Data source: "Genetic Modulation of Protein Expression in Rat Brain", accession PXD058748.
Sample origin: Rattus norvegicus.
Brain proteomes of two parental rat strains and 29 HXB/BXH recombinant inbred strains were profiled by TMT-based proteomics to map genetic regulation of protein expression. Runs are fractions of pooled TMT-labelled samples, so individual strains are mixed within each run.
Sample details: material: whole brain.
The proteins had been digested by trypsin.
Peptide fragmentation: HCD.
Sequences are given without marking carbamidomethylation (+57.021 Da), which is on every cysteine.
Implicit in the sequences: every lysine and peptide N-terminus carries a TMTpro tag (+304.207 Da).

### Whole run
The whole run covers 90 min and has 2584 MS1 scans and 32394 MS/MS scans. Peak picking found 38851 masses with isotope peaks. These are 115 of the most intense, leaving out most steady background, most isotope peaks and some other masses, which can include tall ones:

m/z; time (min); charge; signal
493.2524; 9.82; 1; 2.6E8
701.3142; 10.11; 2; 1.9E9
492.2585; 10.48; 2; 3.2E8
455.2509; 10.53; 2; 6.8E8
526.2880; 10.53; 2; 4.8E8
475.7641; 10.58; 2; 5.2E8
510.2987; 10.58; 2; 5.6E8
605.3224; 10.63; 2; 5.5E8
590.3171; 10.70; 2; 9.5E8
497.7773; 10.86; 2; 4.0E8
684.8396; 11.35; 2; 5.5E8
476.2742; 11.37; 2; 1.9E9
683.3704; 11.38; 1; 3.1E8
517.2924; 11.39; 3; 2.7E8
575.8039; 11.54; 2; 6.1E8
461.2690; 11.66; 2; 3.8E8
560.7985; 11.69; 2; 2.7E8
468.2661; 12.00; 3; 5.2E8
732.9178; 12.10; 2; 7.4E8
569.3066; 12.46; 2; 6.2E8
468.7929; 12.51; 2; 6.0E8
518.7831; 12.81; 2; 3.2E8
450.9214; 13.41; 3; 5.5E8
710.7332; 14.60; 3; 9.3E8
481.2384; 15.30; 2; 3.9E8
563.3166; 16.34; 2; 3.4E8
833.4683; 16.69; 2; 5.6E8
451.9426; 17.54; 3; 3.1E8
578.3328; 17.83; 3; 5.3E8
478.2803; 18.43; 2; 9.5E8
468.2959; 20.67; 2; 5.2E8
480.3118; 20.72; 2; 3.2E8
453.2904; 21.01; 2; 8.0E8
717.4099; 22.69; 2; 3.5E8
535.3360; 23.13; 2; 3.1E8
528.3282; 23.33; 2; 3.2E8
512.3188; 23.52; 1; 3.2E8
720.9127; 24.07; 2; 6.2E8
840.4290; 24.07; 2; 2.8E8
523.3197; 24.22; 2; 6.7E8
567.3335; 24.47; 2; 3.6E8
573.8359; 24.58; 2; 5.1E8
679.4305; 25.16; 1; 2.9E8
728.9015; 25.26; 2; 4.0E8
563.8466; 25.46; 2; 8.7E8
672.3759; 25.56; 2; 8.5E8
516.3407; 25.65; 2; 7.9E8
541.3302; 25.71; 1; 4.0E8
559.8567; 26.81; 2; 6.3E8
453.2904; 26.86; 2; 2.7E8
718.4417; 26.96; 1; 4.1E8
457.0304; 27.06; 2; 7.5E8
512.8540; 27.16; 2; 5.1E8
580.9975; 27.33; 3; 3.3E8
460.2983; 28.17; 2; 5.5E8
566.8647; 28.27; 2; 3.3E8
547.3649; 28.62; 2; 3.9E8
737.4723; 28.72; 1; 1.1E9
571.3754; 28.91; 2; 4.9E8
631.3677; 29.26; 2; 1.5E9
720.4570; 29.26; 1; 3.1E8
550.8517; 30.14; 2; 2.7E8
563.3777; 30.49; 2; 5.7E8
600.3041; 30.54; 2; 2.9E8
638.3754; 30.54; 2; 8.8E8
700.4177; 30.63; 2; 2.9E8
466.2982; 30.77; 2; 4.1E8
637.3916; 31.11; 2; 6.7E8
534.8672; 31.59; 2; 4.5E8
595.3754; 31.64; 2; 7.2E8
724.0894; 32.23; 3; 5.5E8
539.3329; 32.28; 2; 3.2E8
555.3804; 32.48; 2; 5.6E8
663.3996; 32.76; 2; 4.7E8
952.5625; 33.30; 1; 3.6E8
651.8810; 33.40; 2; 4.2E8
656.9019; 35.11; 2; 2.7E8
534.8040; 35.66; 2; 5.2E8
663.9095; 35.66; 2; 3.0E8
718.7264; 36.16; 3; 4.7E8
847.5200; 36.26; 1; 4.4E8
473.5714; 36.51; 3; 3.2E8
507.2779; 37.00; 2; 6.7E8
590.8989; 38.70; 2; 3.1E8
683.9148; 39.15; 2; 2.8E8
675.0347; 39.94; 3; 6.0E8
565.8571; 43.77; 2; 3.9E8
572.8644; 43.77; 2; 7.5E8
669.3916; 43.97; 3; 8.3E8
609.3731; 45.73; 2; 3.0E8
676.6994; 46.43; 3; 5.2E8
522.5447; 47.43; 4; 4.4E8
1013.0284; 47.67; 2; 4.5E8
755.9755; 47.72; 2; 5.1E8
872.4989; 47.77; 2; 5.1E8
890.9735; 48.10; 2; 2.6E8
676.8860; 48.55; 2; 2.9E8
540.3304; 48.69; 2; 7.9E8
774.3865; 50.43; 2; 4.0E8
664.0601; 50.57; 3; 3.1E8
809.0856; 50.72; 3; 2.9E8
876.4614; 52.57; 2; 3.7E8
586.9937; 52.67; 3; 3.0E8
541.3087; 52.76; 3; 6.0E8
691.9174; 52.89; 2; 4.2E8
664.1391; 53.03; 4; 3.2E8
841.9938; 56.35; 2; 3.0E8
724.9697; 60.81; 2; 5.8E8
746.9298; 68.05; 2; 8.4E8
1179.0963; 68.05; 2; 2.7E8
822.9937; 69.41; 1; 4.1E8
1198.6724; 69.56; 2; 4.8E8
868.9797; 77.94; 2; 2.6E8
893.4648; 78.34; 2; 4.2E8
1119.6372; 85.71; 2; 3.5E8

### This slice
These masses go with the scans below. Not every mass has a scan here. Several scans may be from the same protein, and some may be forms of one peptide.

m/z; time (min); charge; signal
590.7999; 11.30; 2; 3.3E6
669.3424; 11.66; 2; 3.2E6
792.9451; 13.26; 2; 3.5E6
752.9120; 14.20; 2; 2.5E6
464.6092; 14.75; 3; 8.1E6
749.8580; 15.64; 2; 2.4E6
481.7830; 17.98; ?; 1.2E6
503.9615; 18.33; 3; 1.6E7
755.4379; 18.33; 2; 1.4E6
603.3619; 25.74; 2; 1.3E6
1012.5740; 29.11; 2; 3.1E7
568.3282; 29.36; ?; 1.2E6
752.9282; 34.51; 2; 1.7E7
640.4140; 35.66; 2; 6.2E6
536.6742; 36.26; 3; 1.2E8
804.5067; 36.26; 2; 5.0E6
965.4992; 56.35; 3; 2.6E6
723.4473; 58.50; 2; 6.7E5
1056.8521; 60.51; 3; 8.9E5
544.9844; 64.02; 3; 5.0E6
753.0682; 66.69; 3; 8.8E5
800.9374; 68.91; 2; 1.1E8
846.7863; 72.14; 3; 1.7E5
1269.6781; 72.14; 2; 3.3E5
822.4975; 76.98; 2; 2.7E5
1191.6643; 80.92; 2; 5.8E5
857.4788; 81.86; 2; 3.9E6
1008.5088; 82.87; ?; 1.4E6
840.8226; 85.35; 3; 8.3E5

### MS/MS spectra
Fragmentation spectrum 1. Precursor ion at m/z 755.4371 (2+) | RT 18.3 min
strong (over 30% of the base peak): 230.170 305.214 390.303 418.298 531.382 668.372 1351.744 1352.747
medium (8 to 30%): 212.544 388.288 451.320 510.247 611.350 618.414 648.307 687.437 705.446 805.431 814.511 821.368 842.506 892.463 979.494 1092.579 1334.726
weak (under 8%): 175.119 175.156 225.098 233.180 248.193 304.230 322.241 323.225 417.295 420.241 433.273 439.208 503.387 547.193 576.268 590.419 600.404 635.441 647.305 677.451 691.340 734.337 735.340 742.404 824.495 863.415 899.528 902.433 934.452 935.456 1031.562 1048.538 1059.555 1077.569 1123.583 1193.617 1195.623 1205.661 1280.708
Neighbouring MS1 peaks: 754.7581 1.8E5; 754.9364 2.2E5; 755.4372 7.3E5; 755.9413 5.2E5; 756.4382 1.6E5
Peptide candidates:
- IISSHGCK	99%
Source protein: Sodium/potassium-transporting ATPase subunit alpha-2 (Atp1a2, P06686)
Ion assignments:
m/z 225.098: int(SH)
m/z 305.214: cleaved tag
m/z 390.303: a1
m/z 418.298: b1
m/z 451.320: y1
m/z 503.387: a2
m/z 531.382: b2
m/z 590.419: a3
m/z 600.404: b3-H2O
m/z 611.350: y2
m/z 618.414: b3
m/z 668.372: y3
m/z 677.451: a4
m/z 687.437: b4-H2O
m/z 705.446: b4
m/z 805.431: y4
m/z 814.511: a5
m/z 824.495: b5-H2O
m/z 842.506: b5
m/z 892.463: y5
m/z 899.528: b6
m/z 979.494: y6
m/z 1031.562: a7
m/z 1059.555: b7
m/z 1092.579: y7

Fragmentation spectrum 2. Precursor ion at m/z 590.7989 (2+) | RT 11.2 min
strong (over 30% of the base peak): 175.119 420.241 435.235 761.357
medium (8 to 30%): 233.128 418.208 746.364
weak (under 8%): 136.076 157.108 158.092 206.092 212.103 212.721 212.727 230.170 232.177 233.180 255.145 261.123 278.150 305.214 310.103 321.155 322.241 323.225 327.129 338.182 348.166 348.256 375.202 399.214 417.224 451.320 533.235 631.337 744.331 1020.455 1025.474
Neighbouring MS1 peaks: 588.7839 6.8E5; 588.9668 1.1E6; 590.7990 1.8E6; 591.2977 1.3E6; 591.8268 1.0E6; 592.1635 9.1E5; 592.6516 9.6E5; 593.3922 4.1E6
Peptide candidates:
- DPNDPYR	95%
Source protein: AP-3 complex subunit delta-1 (Ap3d1, F7F0K5)
Ion assignments:
m/z 136.076: Imm-Y
m/z 157.108: y1-H2O
m/z 158.092: y1-NH3
m/z 175.119: y1
m/z 212.103: int(PN)
m/z 233.128: int(PY-CO)
m/z 261.123: int(PY)
m/z 305.214: cleaved tag
m/z 321.155: y2-NH3
m/z 327.129: int(PND)
m/z 338.182: y2
m/z 417.224: y3-H2O
m/z 418.208: y3-NH3
m/z 420.241: b1
m/z 435.235: y3
m/z 533.235: y4-NH3
m/z 631.337: b3
m/z 744.331: y6-NH3
m/z 746.364: b4
m/z 761.357: y6

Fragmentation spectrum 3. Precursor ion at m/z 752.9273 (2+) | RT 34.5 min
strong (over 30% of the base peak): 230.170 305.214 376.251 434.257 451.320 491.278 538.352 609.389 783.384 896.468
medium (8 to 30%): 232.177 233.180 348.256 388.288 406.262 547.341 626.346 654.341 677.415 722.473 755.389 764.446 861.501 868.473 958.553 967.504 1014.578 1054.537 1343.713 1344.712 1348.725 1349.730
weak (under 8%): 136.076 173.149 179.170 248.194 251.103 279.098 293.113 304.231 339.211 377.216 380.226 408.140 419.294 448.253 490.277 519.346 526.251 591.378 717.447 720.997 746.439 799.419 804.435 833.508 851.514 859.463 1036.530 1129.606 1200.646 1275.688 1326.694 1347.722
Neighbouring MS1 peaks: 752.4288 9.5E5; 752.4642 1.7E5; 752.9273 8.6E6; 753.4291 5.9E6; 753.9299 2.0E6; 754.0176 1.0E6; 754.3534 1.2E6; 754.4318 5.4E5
Peptide candidates:
- ADYEIASK	99%
Source protein: RNA-binding protein Luc7-like (Luc7l2, B2RYP6)
Ion assignments:
m/z 136.076: Imm-Y
m/z 251.103: int(DY-CO)
m/z 279.098: int(DY)
m/z 293.113: int(YE)
m/z 305.214: cleaved tag
m/z 348.256: a1
m/z 376.251: b1
m/z 408.140: int(DYE)
m/z 451.320: y1
m/z 491.278: b2
m/z 538.352: y2
m/z 591.378: y3-H2O
m/z 609.389: y3
m/z 626.346: a3
m/z 654.341: b3
m/z 722.473: y4
m/z 755.389: a4
m/z 783.384: b4
m/z 833.508: y5-H2O
m/z 851.514: y5
m/z 868.473: a5
m/z 896.468: b5
m/z 967.504: b6
m/z 1014.578: y6
m/z 1036.530: b7-H2O
m/z 1054.537: b7
m/z 1129.606: y7

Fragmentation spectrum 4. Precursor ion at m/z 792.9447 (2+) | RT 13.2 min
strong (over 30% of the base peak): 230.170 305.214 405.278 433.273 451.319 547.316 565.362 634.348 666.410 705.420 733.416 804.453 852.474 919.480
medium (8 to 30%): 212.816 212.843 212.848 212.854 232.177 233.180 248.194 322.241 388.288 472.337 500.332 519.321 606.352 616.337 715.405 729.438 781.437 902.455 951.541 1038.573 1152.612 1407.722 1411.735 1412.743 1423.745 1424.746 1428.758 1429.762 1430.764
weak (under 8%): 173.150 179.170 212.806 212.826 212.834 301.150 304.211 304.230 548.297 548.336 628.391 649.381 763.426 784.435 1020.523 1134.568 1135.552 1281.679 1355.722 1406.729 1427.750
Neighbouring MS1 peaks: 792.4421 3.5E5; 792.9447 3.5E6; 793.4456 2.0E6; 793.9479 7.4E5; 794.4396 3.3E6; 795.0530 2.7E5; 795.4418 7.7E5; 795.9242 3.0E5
Peptide candidates:
- QNSVADTNK	99%
Source protein: phosphatidylinositol-3,5-bisphosphate 3-phosphatase (Mtmr1, A0A8I5Y1D5)
Ion assignments:
m/z 301.150: int(NSV)
m/z 305.214: cleaved tag
m/z 405.278: a1
m/z 433.273: b1
m/z 451.319: y1
m/z 519.321: a2
m/z 547.316: b2
m/z 548.336: y2-NH3
m/z 565.362: y2
m/z 606.352: a3
m/z 616.337: b3-H2O
m/z 634.348: b3
m/z 649.381: y3-NH3
m/z 666.410: y3
m/z 705.420: a4
m/z 715.405: b4-H2O
m/z 733.416: b4
m/z 763.426: y4-H2O
m/z 781.437: y4
m/z 784.435: prec-NH3++
m/z 804.453: b5
m/z 852.474: y5
m/z 902.455: b6-NH3
m/z 919.480: b6
m/z 951.541: y6
m/z 1020.523: b7
m/z 1038.573: y7
m/z 1134.568: b8
m/z 1152.612: y8

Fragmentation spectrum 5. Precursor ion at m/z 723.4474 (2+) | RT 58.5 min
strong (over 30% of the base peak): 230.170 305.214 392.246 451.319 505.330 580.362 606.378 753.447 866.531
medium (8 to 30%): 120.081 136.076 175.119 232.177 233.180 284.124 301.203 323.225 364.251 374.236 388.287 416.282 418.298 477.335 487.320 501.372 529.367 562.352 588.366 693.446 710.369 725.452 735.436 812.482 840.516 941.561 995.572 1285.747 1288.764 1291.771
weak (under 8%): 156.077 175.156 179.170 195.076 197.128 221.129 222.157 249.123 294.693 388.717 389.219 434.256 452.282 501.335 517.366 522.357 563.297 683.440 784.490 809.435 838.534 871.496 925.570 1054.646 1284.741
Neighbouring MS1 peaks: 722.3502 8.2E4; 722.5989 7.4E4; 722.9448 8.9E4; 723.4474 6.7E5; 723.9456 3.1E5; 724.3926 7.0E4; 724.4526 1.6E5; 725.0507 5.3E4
Peptide candidates:
- SLTFIEK	99%
Source protein: Spectrin repeat containing nuclear envelope protein 1 (Syne1, A0ABK0LEP2)
Ion assignments:
m/z 120.081: Imm-F
m/z 221.129: int(TF-CO)
m/z 249.123: int(TF)
m/z 305.214: cleaved tag
m/z 364.251: a1
m/z 392.246: b1
m/z 451.319: y1
m/z 477.335: a2
m/z 487.320: b2-H2O
m/z 505.330: b2
m/z 562.352: y2-H2O
m/z 580.362: y2
m/z 588.366: b3-H2O
m/z 606.378: b3
m/z 693.446: y3
m/z 725.452: a4
m/z 735.436: b4-H2O
m/z 753.447: b4
m/z 838.534: a5
m/z 840.516: y4
m/z 866.531: b5
m/z 941.561: y5
m/z 995.572: b6
m/z 1054.646: y6

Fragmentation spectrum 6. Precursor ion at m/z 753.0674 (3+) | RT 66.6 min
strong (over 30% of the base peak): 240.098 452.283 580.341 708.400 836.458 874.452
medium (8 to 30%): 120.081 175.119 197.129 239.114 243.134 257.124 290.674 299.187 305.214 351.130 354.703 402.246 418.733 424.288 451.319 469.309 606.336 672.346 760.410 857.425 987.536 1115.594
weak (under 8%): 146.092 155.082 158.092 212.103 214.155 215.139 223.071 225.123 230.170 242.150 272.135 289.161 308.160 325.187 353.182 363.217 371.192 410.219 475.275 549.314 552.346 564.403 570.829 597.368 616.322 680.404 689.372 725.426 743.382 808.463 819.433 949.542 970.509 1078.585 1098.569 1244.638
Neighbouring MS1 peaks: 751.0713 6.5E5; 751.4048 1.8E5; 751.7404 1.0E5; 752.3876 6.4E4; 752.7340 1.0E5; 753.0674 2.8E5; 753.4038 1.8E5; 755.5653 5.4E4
Peptide candidates:
- FQQQLEQLNAM[+15.9949]GFLNR	90%
Source protein: Ubiquilin 2 (Ubqln2, D4AA63)
Ion assignments:
m/z 120.081: Imm-F
m/z 158.092: y1-NH3
m/z 175.119: y1
m/z 214.155: int(QL-CO)
m/z 215.139: int(LE-CO)
m/z 225.123: int(LE-H2O)
m/z 242.150: int(QL)
m/z 243.134: int(LE)
m/z 257.124: int(QQ)
m/z 272.135: y2-NH3
m/z 289.161: y2
m/z 305.214: cleaved tag
m/z 353.182: int(QLE-H2O)
m/z 371.192: int(QLE)
m/z 402.246: y3
m/z 424.288: a1
m/z 452.283: b1
m/z 549.314: y4
m/z 552.346: a2
m/z 580.341: b2
m/z 606.336: y5
m/z 680.404: a3
m/z 689.372: y6-CH4SO
m/z 708.400: b3
m/z 760.410: y7-CH4SO
m/z 808.463: a4
m/z 819.433: b4-NH3
m/z 836.458: b4
m/z 874.452: y8-CH4SO
m/z 949.542: b5
m/z 987.536: y9-CH4SO
m/z 1078.585: b6
m/z 1115.594: y10-CH4SO
m/z 1244.638: y11-CH4SO

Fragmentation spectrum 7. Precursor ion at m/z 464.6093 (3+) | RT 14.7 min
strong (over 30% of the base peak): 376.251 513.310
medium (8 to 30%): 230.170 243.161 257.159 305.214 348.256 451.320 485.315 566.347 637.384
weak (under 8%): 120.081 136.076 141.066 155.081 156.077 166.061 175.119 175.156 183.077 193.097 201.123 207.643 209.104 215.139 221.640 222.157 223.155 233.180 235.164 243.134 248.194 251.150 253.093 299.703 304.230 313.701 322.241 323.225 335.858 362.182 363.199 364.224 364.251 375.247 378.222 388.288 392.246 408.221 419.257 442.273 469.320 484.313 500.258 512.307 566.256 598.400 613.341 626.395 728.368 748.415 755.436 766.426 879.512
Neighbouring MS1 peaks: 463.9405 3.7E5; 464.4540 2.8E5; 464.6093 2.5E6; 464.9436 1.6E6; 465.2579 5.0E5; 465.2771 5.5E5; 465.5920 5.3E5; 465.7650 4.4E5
Peptide candidates:
- AHLEADK	99%
Source protein: Sperm antigen with calponin homology and coiled-coil domains 1 (Specc1, A0A0G2K5D7)
Ion assignments:
m/z 215.139: int(LE-CO)
m/z 223.155: int(HL-CO)
m/z 243.134: int(LE)
m/z 251.150: int(HL)
m/z 257.159: b2++
m/z 305.214: cleaved tag
m/z 313.701: b3++
m/z 348.256: a1
m/z 376.251: b1
m/z 378.222: b4++
m/z 451.320: y1
m/z 485.315: a2
m/z 513.310: b2
m/z 566.347: y2
m/z 598.400: a3
m/z 626.395: b3
m/z 637.384: y3
m/z 748.415: y4-H2O
m/z 755.436: b4
m/z 766.426: y4
m/z 879.512: y5

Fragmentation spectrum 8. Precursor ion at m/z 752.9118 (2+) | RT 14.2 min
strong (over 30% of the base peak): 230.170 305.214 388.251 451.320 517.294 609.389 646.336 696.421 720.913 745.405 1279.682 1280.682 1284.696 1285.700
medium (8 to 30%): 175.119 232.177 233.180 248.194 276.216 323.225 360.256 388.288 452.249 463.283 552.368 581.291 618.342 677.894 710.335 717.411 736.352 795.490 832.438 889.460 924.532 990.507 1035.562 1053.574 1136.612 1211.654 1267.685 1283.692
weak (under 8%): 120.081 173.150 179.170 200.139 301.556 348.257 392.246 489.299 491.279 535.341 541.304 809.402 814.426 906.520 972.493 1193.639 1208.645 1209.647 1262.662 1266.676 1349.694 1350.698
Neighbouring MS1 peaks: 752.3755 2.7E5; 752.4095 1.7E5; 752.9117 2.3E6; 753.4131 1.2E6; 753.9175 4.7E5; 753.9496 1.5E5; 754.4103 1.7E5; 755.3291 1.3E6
Peptide candidates:
- M[+15.9949]EEVSGTK	99%
Source protein: Insulin receptor (Insr, P15127)
Ion assignments:
m/z 305.214: cleaved tag
m/z 451.320: y1
m/z 452.249: b1
m/z 517.294: b2-CH4SO
m/z 535.341: y2-NH3
m/z 552.368: y2
m/z 581.291: b2
m/z 609.389: y3
m/z 646.336: b3-CH4SO
m/z 696.421: y4
m/z 710.335: b3
m/z 720.913: prec-CH4SO++
m/z 745.405: b4-CH4SO
m/z 795.490: y5
m/z 809.402: b4
m/z 832.438: b5-CH4SO
m/z 889.460: b6-CH4SO
m/z 906.520: y6-H2O
m/z 924.532: y6
m/z 990.507: b7-CH4SO
m/z 1035.562: y7-H2O
m/z 1053.574: y7

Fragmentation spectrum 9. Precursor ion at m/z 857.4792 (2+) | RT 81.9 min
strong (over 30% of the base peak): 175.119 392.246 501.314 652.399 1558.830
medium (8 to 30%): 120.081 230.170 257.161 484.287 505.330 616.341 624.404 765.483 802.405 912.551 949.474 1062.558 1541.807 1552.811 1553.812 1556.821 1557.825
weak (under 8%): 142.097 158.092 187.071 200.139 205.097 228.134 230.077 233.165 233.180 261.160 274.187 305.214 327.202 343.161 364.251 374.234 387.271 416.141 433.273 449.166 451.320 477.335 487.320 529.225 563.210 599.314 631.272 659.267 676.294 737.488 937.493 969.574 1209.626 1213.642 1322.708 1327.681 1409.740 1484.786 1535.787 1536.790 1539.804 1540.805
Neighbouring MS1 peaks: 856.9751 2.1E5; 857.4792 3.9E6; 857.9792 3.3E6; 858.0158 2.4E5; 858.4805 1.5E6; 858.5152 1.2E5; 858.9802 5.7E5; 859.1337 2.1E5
Peptide candidates:
- SLFIFGEDNIVR	99%
Source protein: Voltage-dependent R-type calcium channel subunit alpha-1E (Cacna1e, Q07652)
Ion assignments:
m/z 120.081: Imm-F
m/z 158.092: y1-NH3
m/z 175.119: y1
m/z 187.071: int(GE)
m/z 200.139: int(NI-CO)
m/z 205.097: int(FG)
m/z 228.134: int(NI)
m/z 230.077: int(DN)
m/z 233.165: int(LF-CO)
m/z 257.161: y2-NH3
m/z 261.160: int(LF)
m/z 274.187: y2
m/z 305.214: cleaved tag
m/z 327.202: int(NIV)
m/z 343.161: int(DNI)
m/z 364.251: a1
m/z 387.271: y3
m/z 392.246: b1
m/z 416.141: int(GEDN)
m/z 449.166: int(FGED)
m/z 477.335: a2
m/z 484.287: y4-NH3
m/z 487.320: b2-H2O
m/z 501.314: y4
m/z 505.330: b2
m/z 599.314: y5-NH3
m/z 616.341: y5
m/z 624.404: a3
m/z 652.399: b3
m/z 737.488: a4
m/z 765.483: b4
m/z 802.405: y7
m/z 912.551: b5
m/z 949.474: y8
m/z 969.574: b6
m/z 1062.558: y9
m/z 1209.626: y10
m/z 1213.642: b8
m/z 1322.708: y11
m/z 1327.681: b9

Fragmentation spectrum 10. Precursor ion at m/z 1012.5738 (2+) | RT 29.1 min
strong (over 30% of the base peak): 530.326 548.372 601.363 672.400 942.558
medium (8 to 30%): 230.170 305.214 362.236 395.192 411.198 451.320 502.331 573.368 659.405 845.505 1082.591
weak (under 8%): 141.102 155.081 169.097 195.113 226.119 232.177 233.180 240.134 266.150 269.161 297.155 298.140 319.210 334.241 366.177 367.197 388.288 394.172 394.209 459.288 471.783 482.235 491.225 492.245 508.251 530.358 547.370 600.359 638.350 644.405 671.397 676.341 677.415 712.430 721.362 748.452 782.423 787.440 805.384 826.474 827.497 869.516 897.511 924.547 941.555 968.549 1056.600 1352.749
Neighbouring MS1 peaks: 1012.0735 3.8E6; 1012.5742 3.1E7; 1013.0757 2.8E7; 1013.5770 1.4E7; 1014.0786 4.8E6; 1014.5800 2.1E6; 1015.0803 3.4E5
Peptide candidates:
- GPAAAPGAANPPAEPK	99%
Source protein: Ubiquilin 2 (Ubqln2, D4AA63)
Ion assignments:
m/z 141.102: int(PA-CO)
m/z 155.081: int(PG)
m/z 169.097: int(PA)
m/z 195.113: int(PP)
m/z 226.119: int(APG)
m/z 240.134: int(PAA)
m/z 266.150: int(PPA)
m/z 297.155: int(AAPG)
m/z 298.140: int(PAE)
m/z 305.214: cleaved tag
m/z 334.241: a1
m/z 362.236: b1
m/z 395.192: int(PPAE)
m/z 411.198: int(PGAAN)
m/z 451.320: y1
m/z 459.288: b2
m/z 492.245: int(PPAEP)
m/z 502.331: a3
m/z 508.251: int(PGAANP)
m/z 530.326: b3
m/z 530.358: y2-H2O
m/z 548.372: y2
m/z 573.368: a4
m/z 601.363: b4
m/z 644.405: a5
m/z 659.405: y3-H2O
m/z 672.400: b5
m/z 677.415: y3
m/z 748.452: y4
m/z 826.474: b7
m/z 827.497: y5-H2O
m/z 845.505: y5
m/z 869.516: a8
m/z 897.511: b8
m/z 924.547: y6-H2O
m/z 942.558: y6
m/z 968.549: b9
m/z 1056.600: y7
m/z 1082.591: b10
m/z 1352.749: y11

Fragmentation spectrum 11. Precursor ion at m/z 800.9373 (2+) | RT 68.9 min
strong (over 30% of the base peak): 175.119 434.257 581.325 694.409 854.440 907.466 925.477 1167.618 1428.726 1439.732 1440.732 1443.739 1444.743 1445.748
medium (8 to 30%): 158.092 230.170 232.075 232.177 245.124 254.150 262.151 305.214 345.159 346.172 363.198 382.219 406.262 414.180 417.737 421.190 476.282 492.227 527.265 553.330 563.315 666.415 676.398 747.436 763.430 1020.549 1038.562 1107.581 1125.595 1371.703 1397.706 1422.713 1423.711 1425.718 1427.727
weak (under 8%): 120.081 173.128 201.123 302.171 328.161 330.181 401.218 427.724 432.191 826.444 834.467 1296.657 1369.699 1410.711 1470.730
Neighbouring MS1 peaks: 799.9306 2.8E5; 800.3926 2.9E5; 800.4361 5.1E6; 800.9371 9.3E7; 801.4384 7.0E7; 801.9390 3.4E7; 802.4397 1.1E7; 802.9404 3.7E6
Peptide candidates:
- EFICALSITSR	99%
Source protein: Visinin-like protein 1 (Vsnl1, P62762)
Ion assignments:
m/z 120.081: Imm-F
m/z 158.092: y1-NH3
m/z 173.128: int(LS-CO)
m/z 175.119: y1
m/z 201.123: int(LS)
m/z 232.075: int(CA)
m/z 245.124: y2-NH3
m/z 262.151: y2
m/z 302.171: int(SIT)
m/z 305.214: cleaved tag
m/z 345.159: int(ICA)
m/z 346.172: y3-NH3
m/z 363.198: y3
m/z 406.262: a1
m/z 421.190: int(FIC)
m/z 432.191: int(CALS)
m/z 434.257: b1
m/z 476.282: y4
m/z 492.227: int(FICA)
m/z 553.330: a2
m/z 563.315: y5
m/z 581.325: b2
m/z 666.415: a3
m/z 676.398: y6
m/z 694.409: b3
m/z 747.436: y7
m/z 826.444: a4
m/z 854.440: b4
m/z 907.466: y8
m/z 925.477: b5
m/z 1020.549: y9
m/z 1038.562: b6
m/z 1107.581: b7-H2O
m/z 1125.595: b7
m/z 1167.618: y10

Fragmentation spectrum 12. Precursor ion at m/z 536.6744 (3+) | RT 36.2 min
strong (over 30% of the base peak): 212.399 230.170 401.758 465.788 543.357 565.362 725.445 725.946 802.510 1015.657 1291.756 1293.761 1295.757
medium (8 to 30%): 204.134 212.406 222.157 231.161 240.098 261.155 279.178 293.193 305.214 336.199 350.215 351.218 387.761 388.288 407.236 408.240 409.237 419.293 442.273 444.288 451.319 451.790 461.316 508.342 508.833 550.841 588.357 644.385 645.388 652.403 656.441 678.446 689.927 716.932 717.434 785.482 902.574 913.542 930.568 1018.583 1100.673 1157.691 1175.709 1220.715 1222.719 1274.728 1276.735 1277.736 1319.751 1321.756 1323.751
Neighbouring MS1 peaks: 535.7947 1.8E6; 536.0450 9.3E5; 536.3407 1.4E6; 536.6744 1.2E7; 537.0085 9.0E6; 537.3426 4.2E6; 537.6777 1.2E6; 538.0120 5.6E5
Peptide candidates:
- RVIEQLGGK	99%
Source protein: V-type proton ATPase subunit H (Atp6v1h, A0A8I5ZWI2)
Ion assignments:
m/z 231.161: b1++
m/z 305.214: cleaved tag
m/z 350.215: y7+++
m/z 401.758: b4++
m/z 451.319: y1
m/z 461.316: b1
m/z 465.788: b5++
m/z 508.342: y2
m/z 543.357: b2-NH3
m/z 550.841: b7++
m/z 565.362: y3
m/z 656.441: b3-NH3
m/z 678.446: y4
m/z 785.482: b4-NH3
m/z 802.510: b4
m/z 902.574: a5
m/z 913.542: b5-NH3
m/z 930.568: b5
m/z 1100.673: b7
m/z 1157.691: b8

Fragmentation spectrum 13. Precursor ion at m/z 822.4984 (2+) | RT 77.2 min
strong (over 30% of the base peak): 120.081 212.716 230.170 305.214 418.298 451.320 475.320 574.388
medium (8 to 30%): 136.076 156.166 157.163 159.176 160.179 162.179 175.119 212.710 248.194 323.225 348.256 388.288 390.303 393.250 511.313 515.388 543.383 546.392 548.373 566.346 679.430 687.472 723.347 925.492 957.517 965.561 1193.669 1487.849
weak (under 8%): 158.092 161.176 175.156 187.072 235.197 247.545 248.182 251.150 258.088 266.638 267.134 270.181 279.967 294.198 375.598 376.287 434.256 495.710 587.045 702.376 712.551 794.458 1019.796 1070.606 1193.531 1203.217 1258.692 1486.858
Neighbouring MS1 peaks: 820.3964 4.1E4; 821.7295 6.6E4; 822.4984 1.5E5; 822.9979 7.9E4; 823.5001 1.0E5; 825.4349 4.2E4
Peptide candidates:
- LGVLYDLDK	99%
Source protein: Rho family-interacting cell polarization regulator 2 (Ripor2, Q7TP54)
Ion assignments:
m/z 136.076: Imm-Y
m/z 270.181: int(GVL)
m/z 305.214: cleaved tag
m/z 390.303: a1
m/z 418.298: b1
m/z 451.320: y1
m/z 475.320: b2
m/z 546.392: a3
m/z 566.346: y2
m/z 574.388: b3
m/z 679.430: y3
m/z 687.472: b4
m/z 794.458: y4
m/z 957.517: y5
m/z 965.561: b6
m/z 1070.606: y6
m/z 1193.669: b8

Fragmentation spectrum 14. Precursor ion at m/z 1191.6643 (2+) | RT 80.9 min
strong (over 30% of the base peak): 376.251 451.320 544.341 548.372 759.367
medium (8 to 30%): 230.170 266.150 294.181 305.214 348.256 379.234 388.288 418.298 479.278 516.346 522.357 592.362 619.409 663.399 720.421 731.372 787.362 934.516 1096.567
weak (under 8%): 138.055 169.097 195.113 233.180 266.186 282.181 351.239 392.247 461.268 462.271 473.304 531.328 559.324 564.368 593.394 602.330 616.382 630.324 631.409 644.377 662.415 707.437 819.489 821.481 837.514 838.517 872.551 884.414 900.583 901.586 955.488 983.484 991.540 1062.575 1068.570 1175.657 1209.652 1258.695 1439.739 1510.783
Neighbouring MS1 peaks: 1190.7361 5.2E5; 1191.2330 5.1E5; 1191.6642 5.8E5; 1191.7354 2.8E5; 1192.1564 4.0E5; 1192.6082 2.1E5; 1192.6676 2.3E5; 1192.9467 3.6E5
Peptide candidates:
- SSLAGVDGALTWVNNAAK	99%
Source protein: DNA topoisomerase 2 (Top2b, A0A8I5Y7L4)
Ion assignments:
m/z 305.214: cleaved tag
m/z 392.247: b1
m/z 451.320: y1
m/z 461.268: b2-H2O
m/z 479.278: b2
m/z 522.357: y2
m/z 564.368: a3
m/z 592.362: b3
m/z 593.394: y3
m/z 663.399: b4
m/z 707.437: y4
m/z 720.421: b5
m/z 819.489: b6
m/z 821.481: y5
m/z 934.516: b7
m/z 991.540: b8
m/z 1062.575: b9
m/z 1175.657: b10
m/z 1258.695: b11-H2O

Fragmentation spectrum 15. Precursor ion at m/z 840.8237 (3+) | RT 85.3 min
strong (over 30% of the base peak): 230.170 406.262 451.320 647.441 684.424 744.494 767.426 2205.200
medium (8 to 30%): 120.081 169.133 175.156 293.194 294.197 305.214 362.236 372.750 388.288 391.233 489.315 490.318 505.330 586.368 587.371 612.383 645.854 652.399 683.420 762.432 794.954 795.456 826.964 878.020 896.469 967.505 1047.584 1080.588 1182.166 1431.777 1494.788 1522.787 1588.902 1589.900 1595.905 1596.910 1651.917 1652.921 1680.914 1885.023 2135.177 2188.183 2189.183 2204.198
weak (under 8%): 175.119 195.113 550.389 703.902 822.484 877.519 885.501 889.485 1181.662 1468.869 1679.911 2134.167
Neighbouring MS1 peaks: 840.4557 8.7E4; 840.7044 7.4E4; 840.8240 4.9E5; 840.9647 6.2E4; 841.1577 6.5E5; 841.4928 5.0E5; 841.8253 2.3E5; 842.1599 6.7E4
Peptide candidates:
- TVFDEAIRAVLCPPPVK	99%
Source protein: Ras-related C3 botulinum toxin substrate 1 (Rac1, Q6RUV5)
Ion assignments:
m/z 120.081: Imm-F
m/z 195.113: int(PP)
m/z 305.214: cleaved tag
m/z 372.750: y4++
m/z 391.233: int(PPPV)
m/z 406.262: b1
m/z 451.320: y1
m/z 505.330: b2
m/z 550.389: y2
m/z 645.854: b9-NH3++
m/z 647.441: y3
m/z 652.399: b3
m/z 703.902: b10++
m/z 744.494: y4
m/z 767.426: b4
m/z 877.519: y13++
m/z 878.020: y13++ isotope
m/z 896.469: b5
m/z 967.505: b6
m/z 1080.588: b7
m/z 1651.917: a12
m/z 1652.921: a12 isotope
m/z 1679.911: b12
m/z 1680.914: b12 isotope

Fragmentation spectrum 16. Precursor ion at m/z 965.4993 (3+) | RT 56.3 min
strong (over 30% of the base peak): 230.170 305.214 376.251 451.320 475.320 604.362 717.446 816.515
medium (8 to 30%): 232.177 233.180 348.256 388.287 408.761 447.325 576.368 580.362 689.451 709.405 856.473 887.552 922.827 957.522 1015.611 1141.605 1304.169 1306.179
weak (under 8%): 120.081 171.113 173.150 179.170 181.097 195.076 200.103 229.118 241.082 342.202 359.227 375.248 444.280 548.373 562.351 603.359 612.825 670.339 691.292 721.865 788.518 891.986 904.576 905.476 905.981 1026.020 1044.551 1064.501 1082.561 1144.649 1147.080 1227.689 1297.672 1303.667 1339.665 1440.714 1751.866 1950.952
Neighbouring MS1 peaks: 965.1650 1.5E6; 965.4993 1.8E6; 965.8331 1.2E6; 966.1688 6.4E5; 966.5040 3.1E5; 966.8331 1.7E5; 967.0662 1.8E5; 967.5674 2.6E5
Peptide candidates:
- AVEIVAQEM[+15.9949]VTDM[+15.9949]PSTFEEK	90%
Source protein: Sterol carrier protein 2 (Scp2, P11915)
Ion assignments:
m/z 120.081: Imm-F
m/z 171.113: int(VA)
m/z 200.103: int(AQ)
m/z 229.118: int(VE)
m/z 305.214: cleaved tag
m/z 342.202: int(VEI)
m/z 348.256: a1
m/z 376.251: b1
m/z 447.325: a2
m/z 451.320: y1
m/z 475.320: b2
m/z 562.351: y2-H2O
m/z 576.368: a3
m/z 580.362: y2
m/z 604.362: b3
m/z 689.451: a4
m/z 691.292: int(PSTFEE)
m/z 709.405: y3
m/z 717.446: b4
m/z 788.518: a5
m/z 816.515: b5
m/z 856.473: y4
m/z 887.552: b6
m/z 957.522: y5
m/z 1015.611: b7
m/z 1044.551: y6
m/z 1141.605: y7
m/z 1144.649: b8
m/z 1227.689: b9-CH4SO
m/z 1339.665: y9-CH4SO
m/z 1440.714: y10-CH4SO

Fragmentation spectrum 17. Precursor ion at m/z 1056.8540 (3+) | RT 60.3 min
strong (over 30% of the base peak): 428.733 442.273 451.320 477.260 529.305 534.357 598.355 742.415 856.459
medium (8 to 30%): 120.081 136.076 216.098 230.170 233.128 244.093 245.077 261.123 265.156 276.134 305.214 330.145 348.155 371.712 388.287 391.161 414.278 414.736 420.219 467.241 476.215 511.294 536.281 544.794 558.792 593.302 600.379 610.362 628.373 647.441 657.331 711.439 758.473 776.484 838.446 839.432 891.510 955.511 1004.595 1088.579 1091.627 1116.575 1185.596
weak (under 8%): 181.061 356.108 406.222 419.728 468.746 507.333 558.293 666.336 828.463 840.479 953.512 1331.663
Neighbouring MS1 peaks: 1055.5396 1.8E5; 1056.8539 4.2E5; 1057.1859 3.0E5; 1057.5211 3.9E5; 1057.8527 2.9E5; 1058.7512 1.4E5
Peptide candidates:
- HSVNNPYSQFQDEYSLDEIM[+15.9949]K	99%
Source protein: Sterol carrier protein 2 (Scp2, P11915)
Ion assignments:
m/z 120.081: Imm-F
m/z 136.076: Imm-Y
m/z 216.098: int(SQ)
m/z 233.128: int(PY-CO)
m/z 244.093: int(QD)
m/z 245.077: int(DE)
m/z 261.123: int(PY)
m/z 265.156: b2++
m/z 276.134: int(QF)
m/z 305.214: cleaved tag
m/z 330.145: int(PYS-H2O)
m/z 348.155: int(PYS)
m/z 371.712: b4++
m/z 391.161: int(FQD)
m/z 414.278: a1
m/z 419.728: b5-H2O++
m/z 420.219: b5-NH3++
m/z 428.733: b5++
m/z 442.273: b1
m/z 451.320: y1
m/z 468.746: b6-NH3++
m/z 476.215: int(PYSQ)
m/z 477.260: b6++
m/z 511.294: b2-H2O
m/z 529.305: b2
m/z 534.357: y2-CH4SO
m/z 558.792: b7++
m/z 593.302: b8-H2O++
m/z 598.355: y2
m/z 600.379: a3
m/z 610.362: b3-H2O
m/z 628.373: b3
m/z 647.441: y3-CH4SO
m/z 657.331: b9-H2O++
m/z 666.336: b9++
m/z 711.439: y3
m/z 742.415: b4
m/z 776.484: y4-CH4SO
m/z 828.463: a5
m/z 838.446: b5-H2O
m/z 839.432: b5-NH3
m/z 840.479: y4
m/z 856.459: b5
m/z 891.510: y5-CH4SO
m/z 953.512: b6
m/z 955.511: y5
m/z 1004.595: y6-CH4SO
m/z 1088.579: a7
m/z 1091.627: y7-CH4SO
m/z 1116.575: b7
m/z 1185.596: b8-H2O
m/z 1331.663: b9

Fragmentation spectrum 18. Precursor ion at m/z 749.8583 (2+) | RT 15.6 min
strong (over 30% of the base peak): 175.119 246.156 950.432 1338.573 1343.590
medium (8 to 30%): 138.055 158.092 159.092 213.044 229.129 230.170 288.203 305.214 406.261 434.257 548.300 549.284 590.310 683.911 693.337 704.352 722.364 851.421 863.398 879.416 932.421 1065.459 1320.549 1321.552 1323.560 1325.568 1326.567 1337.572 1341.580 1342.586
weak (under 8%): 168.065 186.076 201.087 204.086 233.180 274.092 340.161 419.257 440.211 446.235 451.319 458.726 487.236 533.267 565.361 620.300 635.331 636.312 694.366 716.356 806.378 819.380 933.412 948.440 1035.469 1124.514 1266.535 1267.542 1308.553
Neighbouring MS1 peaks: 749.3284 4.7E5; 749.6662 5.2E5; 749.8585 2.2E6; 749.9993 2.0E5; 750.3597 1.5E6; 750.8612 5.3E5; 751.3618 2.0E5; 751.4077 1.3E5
Peptide candidates:
- EDSGWSSAEAR	99%
Source protein: Kinase suppressor of ras 1 (Ksr1, A0A8I6AAT0)
Ion assignments:
m/z 158.092: y1-NH3
m/z 159.092: Imm-W
m/z 175.119: y1
m/z 201.087: int(AE)
m/z 229.129: y2-NH3
m/z 246.156: y2
m/z 305.214: cleaved tag
m/z 406.261: a1
m/z 434.257: b1
m/z 446.235: y4
m/z 533.267: y5
m/z 549.284: b2
m/z 620.300: y6
m/z 636.312: b3
m/z 693.337: b4
m/z 806.378: y7
m/z 851.421: a5
m/z 863.398: y8
m/z 879.416: b5
m/z 932.421: y9-H2O
m/z 933.412: y9-NH3
m/z 948.440: b6-H2O
m/z 950.432: y9
m/z 1035.469: b7-H2O
m/z 1065.459: y10
m/z 1124.514: b8

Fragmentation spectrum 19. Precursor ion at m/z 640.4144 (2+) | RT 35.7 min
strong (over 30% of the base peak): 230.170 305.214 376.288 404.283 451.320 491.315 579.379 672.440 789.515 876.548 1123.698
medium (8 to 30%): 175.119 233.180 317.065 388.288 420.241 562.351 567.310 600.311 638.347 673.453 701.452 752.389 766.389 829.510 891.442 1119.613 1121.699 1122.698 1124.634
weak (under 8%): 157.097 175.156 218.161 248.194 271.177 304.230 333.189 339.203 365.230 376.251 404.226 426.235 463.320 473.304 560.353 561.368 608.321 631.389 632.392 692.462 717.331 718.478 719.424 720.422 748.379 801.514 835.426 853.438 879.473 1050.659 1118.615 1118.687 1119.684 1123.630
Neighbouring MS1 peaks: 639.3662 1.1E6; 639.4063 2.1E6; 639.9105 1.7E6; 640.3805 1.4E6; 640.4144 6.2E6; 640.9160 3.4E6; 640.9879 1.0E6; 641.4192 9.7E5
Peptide candidates:
- VSPIGAK	50%
- VSPLGAK	50%
The sequence fits with Ile and with Leu.
Source protein: FYVE, RhoGEF and PH domain containing 6 (Fgd6, A0A0G2K7L6)
Ion assignments for the first candidate:
m/z 305.214: cleaved tag
m/z 339.203: int(PIGA)
m/z 376.288: a1
m/z 404.283: b1
m/z 451.320: y1
m/z 463.320: a2
m/z 473.304: b2-H2O
m/z 491.315: b2
m/z 561.368: y3-H2O
m/z 562.351: y3-NH3
m/z 579.379: y3
m/z 673.453: a4
m/z 692.462: y4
m/z 701.452: b4
m/z 789.515: y5
m/z 801.514: a6
m/z 829.510: b6
m/z 876.548: y6

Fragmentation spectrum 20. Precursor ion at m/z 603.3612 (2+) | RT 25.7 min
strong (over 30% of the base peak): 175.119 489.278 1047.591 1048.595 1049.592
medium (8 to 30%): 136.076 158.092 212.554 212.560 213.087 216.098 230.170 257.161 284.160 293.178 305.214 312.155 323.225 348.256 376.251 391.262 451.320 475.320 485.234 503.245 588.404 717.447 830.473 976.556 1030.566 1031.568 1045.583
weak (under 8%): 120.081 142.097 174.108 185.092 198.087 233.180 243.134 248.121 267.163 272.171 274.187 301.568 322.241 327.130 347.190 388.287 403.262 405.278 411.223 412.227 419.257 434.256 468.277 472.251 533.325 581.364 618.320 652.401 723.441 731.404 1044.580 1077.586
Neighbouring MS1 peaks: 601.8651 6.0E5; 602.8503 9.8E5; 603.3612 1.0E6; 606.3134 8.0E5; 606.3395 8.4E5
Peptide candidates:
- AVLESQVR	99%
Source protein: Sperm antigen with calponin homology and coiled-coil domains 1 (Specc1, A0A0G2K5D7)
Ion assignments:
m/z 158.092: y1-NH3
m/z 175.119: y1
m/z 257.161: y2-NH3
m/z 274.187: y2
m/z 305.214: cleaved tag
m/z 348.256: a1
m/z 376.251: b1
m/z 472.251: y4-NH3
m/z 475.320: b2
m/z 489.278: y4
m/z 588.404: b3
m/z 618.320: y5
m/z 717.447: b4
m/z 731.404: y6
m/z 830.473: y7

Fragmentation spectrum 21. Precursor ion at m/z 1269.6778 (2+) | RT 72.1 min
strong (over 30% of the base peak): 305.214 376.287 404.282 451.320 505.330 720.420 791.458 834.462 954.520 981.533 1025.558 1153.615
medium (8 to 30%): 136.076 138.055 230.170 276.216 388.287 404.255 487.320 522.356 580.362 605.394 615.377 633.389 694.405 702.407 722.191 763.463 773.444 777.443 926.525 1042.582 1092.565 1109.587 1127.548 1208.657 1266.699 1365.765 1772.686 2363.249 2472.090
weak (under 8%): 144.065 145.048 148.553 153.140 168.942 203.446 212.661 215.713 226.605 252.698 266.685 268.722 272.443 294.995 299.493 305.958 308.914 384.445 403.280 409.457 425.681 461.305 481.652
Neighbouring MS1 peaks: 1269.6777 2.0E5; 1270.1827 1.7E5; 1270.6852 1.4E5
Peptide candidates:
- VTQSAYAQIVQFGM[+15.9949]NEK	99%
Source protein: AFG3 like matrix AAA peptidase subunit 2 (Afg3l2, F1LN92)
Ion assignments:
m/z 136.076: Imm-Y
m/z 305.214: cleaved tag
m/z 376.287: a1
m/z 404.282: b1
m/z 451.320: y1
m/z 487.320: b2-H2O
m/z 505.330: b2
m/z 580.362: y2
m/z 605.394: a3
m/z 615.377: b3-H2O
m/z 633.389: b3
m/z 694.405: y3
m/z 702.407: b4-H2O
m/z 720.420: b4
m/z 763.463: a5
m/z 773.444: b5-H2O
m/z 777.443: y4-CH4SO
m/z 791.458: b5
m/z 834.462: y5-CH4SO
m/z 926.525: a6
m/z 954.520: b6
m/z 981.533: y6-CH4SO
m/z 1025.558: b7
m/z 1109.587: y7-CH4SO
m/z 1153.615: b8
m/z 1208.657: y8-CH4SO
m/z 1266.699: b9
m/z 1365.765: b10

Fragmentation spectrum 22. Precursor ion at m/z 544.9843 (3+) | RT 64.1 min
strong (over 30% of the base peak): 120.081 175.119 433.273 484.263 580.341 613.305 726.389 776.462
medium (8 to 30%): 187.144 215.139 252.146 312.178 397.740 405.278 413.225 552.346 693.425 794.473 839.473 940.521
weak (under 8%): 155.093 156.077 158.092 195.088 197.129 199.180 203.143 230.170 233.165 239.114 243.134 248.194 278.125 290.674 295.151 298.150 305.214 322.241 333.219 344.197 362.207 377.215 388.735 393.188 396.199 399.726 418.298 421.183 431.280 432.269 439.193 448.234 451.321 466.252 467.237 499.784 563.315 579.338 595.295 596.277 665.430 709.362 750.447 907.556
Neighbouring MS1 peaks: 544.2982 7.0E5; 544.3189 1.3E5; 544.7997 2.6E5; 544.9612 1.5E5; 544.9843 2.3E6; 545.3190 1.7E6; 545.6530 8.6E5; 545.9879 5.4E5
Peptide candidates:
- QFITILEATHR	99%
Source protein: Phosphatidylserine lipase ABHD16A (Abhd16a, Q6MG55)
Ion assignments:
m/z 120.081: Imm-F
m/z 158.092: y1-NH3
m/z 175.119: y1
m/z 187.144: int(IT-CO)
m/z 197.129: int(IT-H2O)
m/z 215.139: int(IT)
m/z 239.114: int(TH)
m/z 243.134: int(LE)
m/z 295.151: y2-NH3
m/z 298.150: y5-H2O++
m/z 305.214: cleaved tag
m/z 312.178: y2
m/z 344.197: int(FIT-H2O)
m/z 362.207: int(FIT)
m/z 396.199: y3-NH3
m/z 405.278: a1
m/z 413.225: y3
m/z 433.273: b1
m/z 439.193: int(EATH)
m/z 466.252: y4-H2O
m/z 467.237: y4-NH3
m/z 484.263: y4
m/z 552.346: a2
m/z 563.315: b2-NH3
m/z 580.341: b2
m/z 595.295: y5-H2O
m/z 596.277: y5-NH3
m/z 613.305: y5
m/z 665.430: a3
m/z 693.425: b3
m/z 709.362: y6-NH3
m/z 726.389: y6
m/z 776.462: b4-H2O
m/z 794.473: b4
m/z 839.473: y7
m/z 907.556: b5
m/z 940.521: y8

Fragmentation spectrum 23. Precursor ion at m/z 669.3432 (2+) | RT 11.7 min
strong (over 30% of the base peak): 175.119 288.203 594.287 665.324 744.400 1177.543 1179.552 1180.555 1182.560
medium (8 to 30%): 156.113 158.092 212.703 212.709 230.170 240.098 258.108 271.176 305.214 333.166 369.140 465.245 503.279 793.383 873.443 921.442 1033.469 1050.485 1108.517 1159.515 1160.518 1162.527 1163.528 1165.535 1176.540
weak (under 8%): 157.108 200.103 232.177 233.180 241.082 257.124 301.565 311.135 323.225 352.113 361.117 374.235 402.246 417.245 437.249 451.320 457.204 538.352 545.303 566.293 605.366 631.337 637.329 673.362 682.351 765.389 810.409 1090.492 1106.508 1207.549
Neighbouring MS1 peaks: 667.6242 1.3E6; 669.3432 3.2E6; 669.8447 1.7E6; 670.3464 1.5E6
Peptide candidates:
- CEAQQELR	99%
Source protein: Sperm antigen with calponin homology and coiled-coil domains 1 (Specc1, A0A0G2K5D7)
Ion assignments:
m/z 157.108: y1-H2O
m/z 158.092: y1-NH3
m/z 175.119: y1
m/z 200.103: int(AQ)
m/z 240.098: int(QE-H2O)
m/z 257.124: int(QQ)
m/z 258.108: int(QE)
m/z 271.176: y2-NH3
m/z 288.203: y2
m/z 305.214: cleaved tag
m/z 417.245: y3
m/z 437.249: a1
m/z 457.204: int(EAQQ)
m/z 465.245: b1
m/z 545.303: y4
m/z 566.293: a2
m/z 594.287: b2
m/z 637.329: a3
m/z 665.324: b3
m/z 673.362: y5
m/z 744.400: y6
m/z 765.389: a4
m/z 793.383: b4
m/z 873.443: y7
m/z 921.442: b5
m/z 1050.485: b6

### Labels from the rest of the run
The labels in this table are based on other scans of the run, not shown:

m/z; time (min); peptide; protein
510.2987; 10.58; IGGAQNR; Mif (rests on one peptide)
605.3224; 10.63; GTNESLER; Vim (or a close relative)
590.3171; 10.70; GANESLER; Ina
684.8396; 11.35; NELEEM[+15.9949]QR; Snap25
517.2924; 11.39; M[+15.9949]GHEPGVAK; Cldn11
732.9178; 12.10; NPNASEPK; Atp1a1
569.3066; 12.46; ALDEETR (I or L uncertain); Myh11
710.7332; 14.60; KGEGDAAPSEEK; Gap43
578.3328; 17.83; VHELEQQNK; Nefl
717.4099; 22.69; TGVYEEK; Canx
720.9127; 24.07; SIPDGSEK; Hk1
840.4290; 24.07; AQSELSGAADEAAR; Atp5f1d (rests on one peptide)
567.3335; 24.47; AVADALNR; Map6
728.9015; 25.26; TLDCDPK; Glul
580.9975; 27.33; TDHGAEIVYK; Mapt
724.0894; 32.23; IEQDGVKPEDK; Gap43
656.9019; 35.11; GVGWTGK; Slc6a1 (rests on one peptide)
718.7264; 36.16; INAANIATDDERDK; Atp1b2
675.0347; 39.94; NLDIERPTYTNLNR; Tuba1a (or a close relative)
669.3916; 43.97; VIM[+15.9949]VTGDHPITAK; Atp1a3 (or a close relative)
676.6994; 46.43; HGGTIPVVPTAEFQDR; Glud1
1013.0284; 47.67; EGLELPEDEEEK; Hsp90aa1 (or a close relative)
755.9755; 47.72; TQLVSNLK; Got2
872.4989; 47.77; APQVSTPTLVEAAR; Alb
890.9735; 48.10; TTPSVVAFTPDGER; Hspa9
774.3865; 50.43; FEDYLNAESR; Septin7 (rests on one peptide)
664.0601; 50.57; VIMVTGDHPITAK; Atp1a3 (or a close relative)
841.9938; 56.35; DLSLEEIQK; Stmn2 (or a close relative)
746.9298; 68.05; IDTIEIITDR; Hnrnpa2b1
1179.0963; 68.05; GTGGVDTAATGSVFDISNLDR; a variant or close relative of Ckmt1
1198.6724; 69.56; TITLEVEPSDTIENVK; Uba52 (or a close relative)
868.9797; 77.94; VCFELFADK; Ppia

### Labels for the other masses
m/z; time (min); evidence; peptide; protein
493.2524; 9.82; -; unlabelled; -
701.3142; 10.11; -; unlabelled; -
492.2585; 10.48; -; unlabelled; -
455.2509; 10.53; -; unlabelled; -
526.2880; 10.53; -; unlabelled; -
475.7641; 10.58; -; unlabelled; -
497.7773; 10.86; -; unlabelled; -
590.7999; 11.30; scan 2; DPNDPYR; Ap3d1
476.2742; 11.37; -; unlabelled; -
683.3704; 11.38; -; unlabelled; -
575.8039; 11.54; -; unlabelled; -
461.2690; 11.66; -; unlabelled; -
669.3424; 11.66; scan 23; CEAQQELR; Specc1
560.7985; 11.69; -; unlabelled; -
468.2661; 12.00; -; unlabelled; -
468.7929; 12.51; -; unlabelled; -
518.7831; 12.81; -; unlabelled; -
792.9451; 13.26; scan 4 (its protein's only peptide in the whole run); QNSVADTNK; Mtmr1 (rests on one peptide)
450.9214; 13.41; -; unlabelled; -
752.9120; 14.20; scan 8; M[+15.9949]EEVSGTK; Insr
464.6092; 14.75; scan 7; AHLEADK; Specc1
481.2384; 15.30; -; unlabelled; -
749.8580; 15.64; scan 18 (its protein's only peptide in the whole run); EDSGWSSAEAR; Ksr1 (rests on one peptide)
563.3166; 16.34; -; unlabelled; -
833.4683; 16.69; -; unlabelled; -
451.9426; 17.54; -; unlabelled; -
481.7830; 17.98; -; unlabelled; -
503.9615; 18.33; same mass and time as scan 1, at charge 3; IISSHGCK; Atp1a2
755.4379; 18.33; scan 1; IISSHGCK; Atp1a2
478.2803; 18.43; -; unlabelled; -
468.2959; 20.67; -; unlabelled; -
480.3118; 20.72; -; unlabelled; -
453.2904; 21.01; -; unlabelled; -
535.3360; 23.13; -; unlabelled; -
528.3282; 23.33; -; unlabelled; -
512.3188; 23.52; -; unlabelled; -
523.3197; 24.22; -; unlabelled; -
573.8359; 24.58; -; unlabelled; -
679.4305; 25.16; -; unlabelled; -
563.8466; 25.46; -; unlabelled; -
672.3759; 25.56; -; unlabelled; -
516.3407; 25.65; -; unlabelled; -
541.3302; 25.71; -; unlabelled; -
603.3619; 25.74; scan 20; AVLESQVR; Specc1
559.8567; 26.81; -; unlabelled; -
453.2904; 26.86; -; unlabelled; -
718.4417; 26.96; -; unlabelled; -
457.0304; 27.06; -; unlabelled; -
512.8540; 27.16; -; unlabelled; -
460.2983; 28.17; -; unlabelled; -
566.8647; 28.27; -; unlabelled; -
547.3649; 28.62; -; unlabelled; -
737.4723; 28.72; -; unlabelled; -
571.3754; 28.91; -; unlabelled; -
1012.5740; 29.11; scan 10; GPAAAPGAANPPAEPK; Ubqln2
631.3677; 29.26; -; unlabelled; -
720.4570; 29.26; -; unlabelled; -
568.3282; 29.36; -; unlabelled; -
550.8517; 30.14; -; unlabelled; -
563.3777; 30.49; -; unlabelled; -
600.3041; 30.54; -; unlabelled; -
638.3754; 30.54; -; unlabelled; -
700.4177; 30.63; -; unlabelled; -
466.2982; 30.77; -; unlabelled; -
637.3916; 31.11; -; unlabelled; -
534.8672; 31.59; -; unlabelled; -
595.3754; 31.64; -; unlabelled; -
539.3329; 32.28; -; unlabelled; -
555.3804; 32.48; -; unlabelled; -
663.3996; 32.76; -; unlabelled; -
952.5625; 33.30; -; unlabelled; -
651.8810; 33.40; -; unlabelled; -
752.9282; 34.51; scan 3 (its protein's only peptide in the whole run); ADYEIASK; Luc7l2 (rests on one peptide)
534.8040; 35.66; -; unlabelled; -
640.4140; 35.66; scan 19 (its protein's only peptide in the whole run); VSPIGAK (I or L uncertain); Fgd6 (rests on one peptide)
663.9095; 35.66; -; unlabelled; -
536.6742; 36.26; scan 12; RVIEQLGGK; Atp6v1h
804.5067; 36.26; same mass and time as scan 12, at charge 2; RVIEQLGGK; Atp6v1h
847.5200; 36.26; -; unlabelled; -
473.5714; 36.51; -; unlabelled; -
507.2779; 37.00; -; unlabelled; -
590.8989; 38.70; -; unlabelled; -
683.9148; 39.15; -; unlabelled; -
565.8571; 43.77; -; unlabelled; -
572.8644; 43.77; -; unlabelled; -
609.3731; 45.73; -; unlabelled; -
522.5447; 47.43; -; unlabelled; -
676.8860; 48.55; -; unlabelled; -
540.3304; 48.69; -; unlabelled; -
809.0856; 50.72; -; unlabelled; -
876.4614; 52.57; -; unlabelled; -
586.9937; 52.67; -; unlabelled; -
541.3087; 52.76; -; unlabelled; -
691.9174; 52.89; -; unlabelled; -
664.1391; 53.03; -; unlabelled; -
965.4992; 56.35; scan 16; AVEIVAQEM[+15.9949]VTDM[+15.9949]PSTFEEK; Scp2
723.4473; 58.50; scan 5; SLTFIEK; Syne1
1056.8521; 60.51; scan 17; HSVNNPYSQFQDEYSLDEIM[+15.9949]K; Scp2
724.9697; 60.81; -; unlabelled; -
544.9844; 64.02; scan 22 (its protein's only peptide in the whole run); QFITILEATHR; Abhd16a (rests on one peptide)
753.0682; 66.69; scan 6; FQQQLEQLNAM[+15.9949]GFLNR; Ubqln2
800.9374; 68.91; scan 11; EFICALSITSR; Vsnl1
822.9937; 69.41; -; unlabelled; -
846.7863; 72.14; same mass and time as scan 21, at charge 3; VTQSAYAQIVQFGM[+15.9949]NEK; Afg3l2
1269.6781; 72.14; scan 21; VTQSAYAQIVQFGM[+15.9949]NEK; Afg3l2
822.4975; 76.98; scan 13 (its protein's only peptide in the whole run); LGVLYDLDK; Ripor2 (rests on one peptide)
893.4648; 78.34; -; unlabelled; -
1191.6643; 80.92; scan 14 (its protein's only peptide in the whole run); SSLAGVDGALTWVNNAAK; Top2b (rests on one peptide)
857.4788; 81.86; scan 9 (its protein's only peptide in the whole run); SLFIFGEDNIVR; Cacna1e (rests on one peptide)
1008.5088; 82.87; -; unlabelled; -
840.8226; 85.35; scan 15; TVFDEAIRAVLCPPPVK; Rac1
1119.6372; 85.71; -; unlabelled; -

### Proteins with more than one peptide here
- Scans 6 and 10: 2 peptides of Ubiquilin 2 (Ubqln2, D4AA63). These scans cover residues 16-31 and 596-611 of its 638 residues.
- Scans 7, 20 and 23: 3 peptides of Sperm antigen with calponin homology and coiled-coil domains 1 (Specc1, A0A0G2K5D7). These scans cover residues 163-170, 555-561 and 740-747 of its 1058 residues.
- Scans 16 and 17: 2 peptides of Sterol carrier protein 2 (Scp2, P11915). These scans cover residues 191-211 and 251-270 of its 547 residues.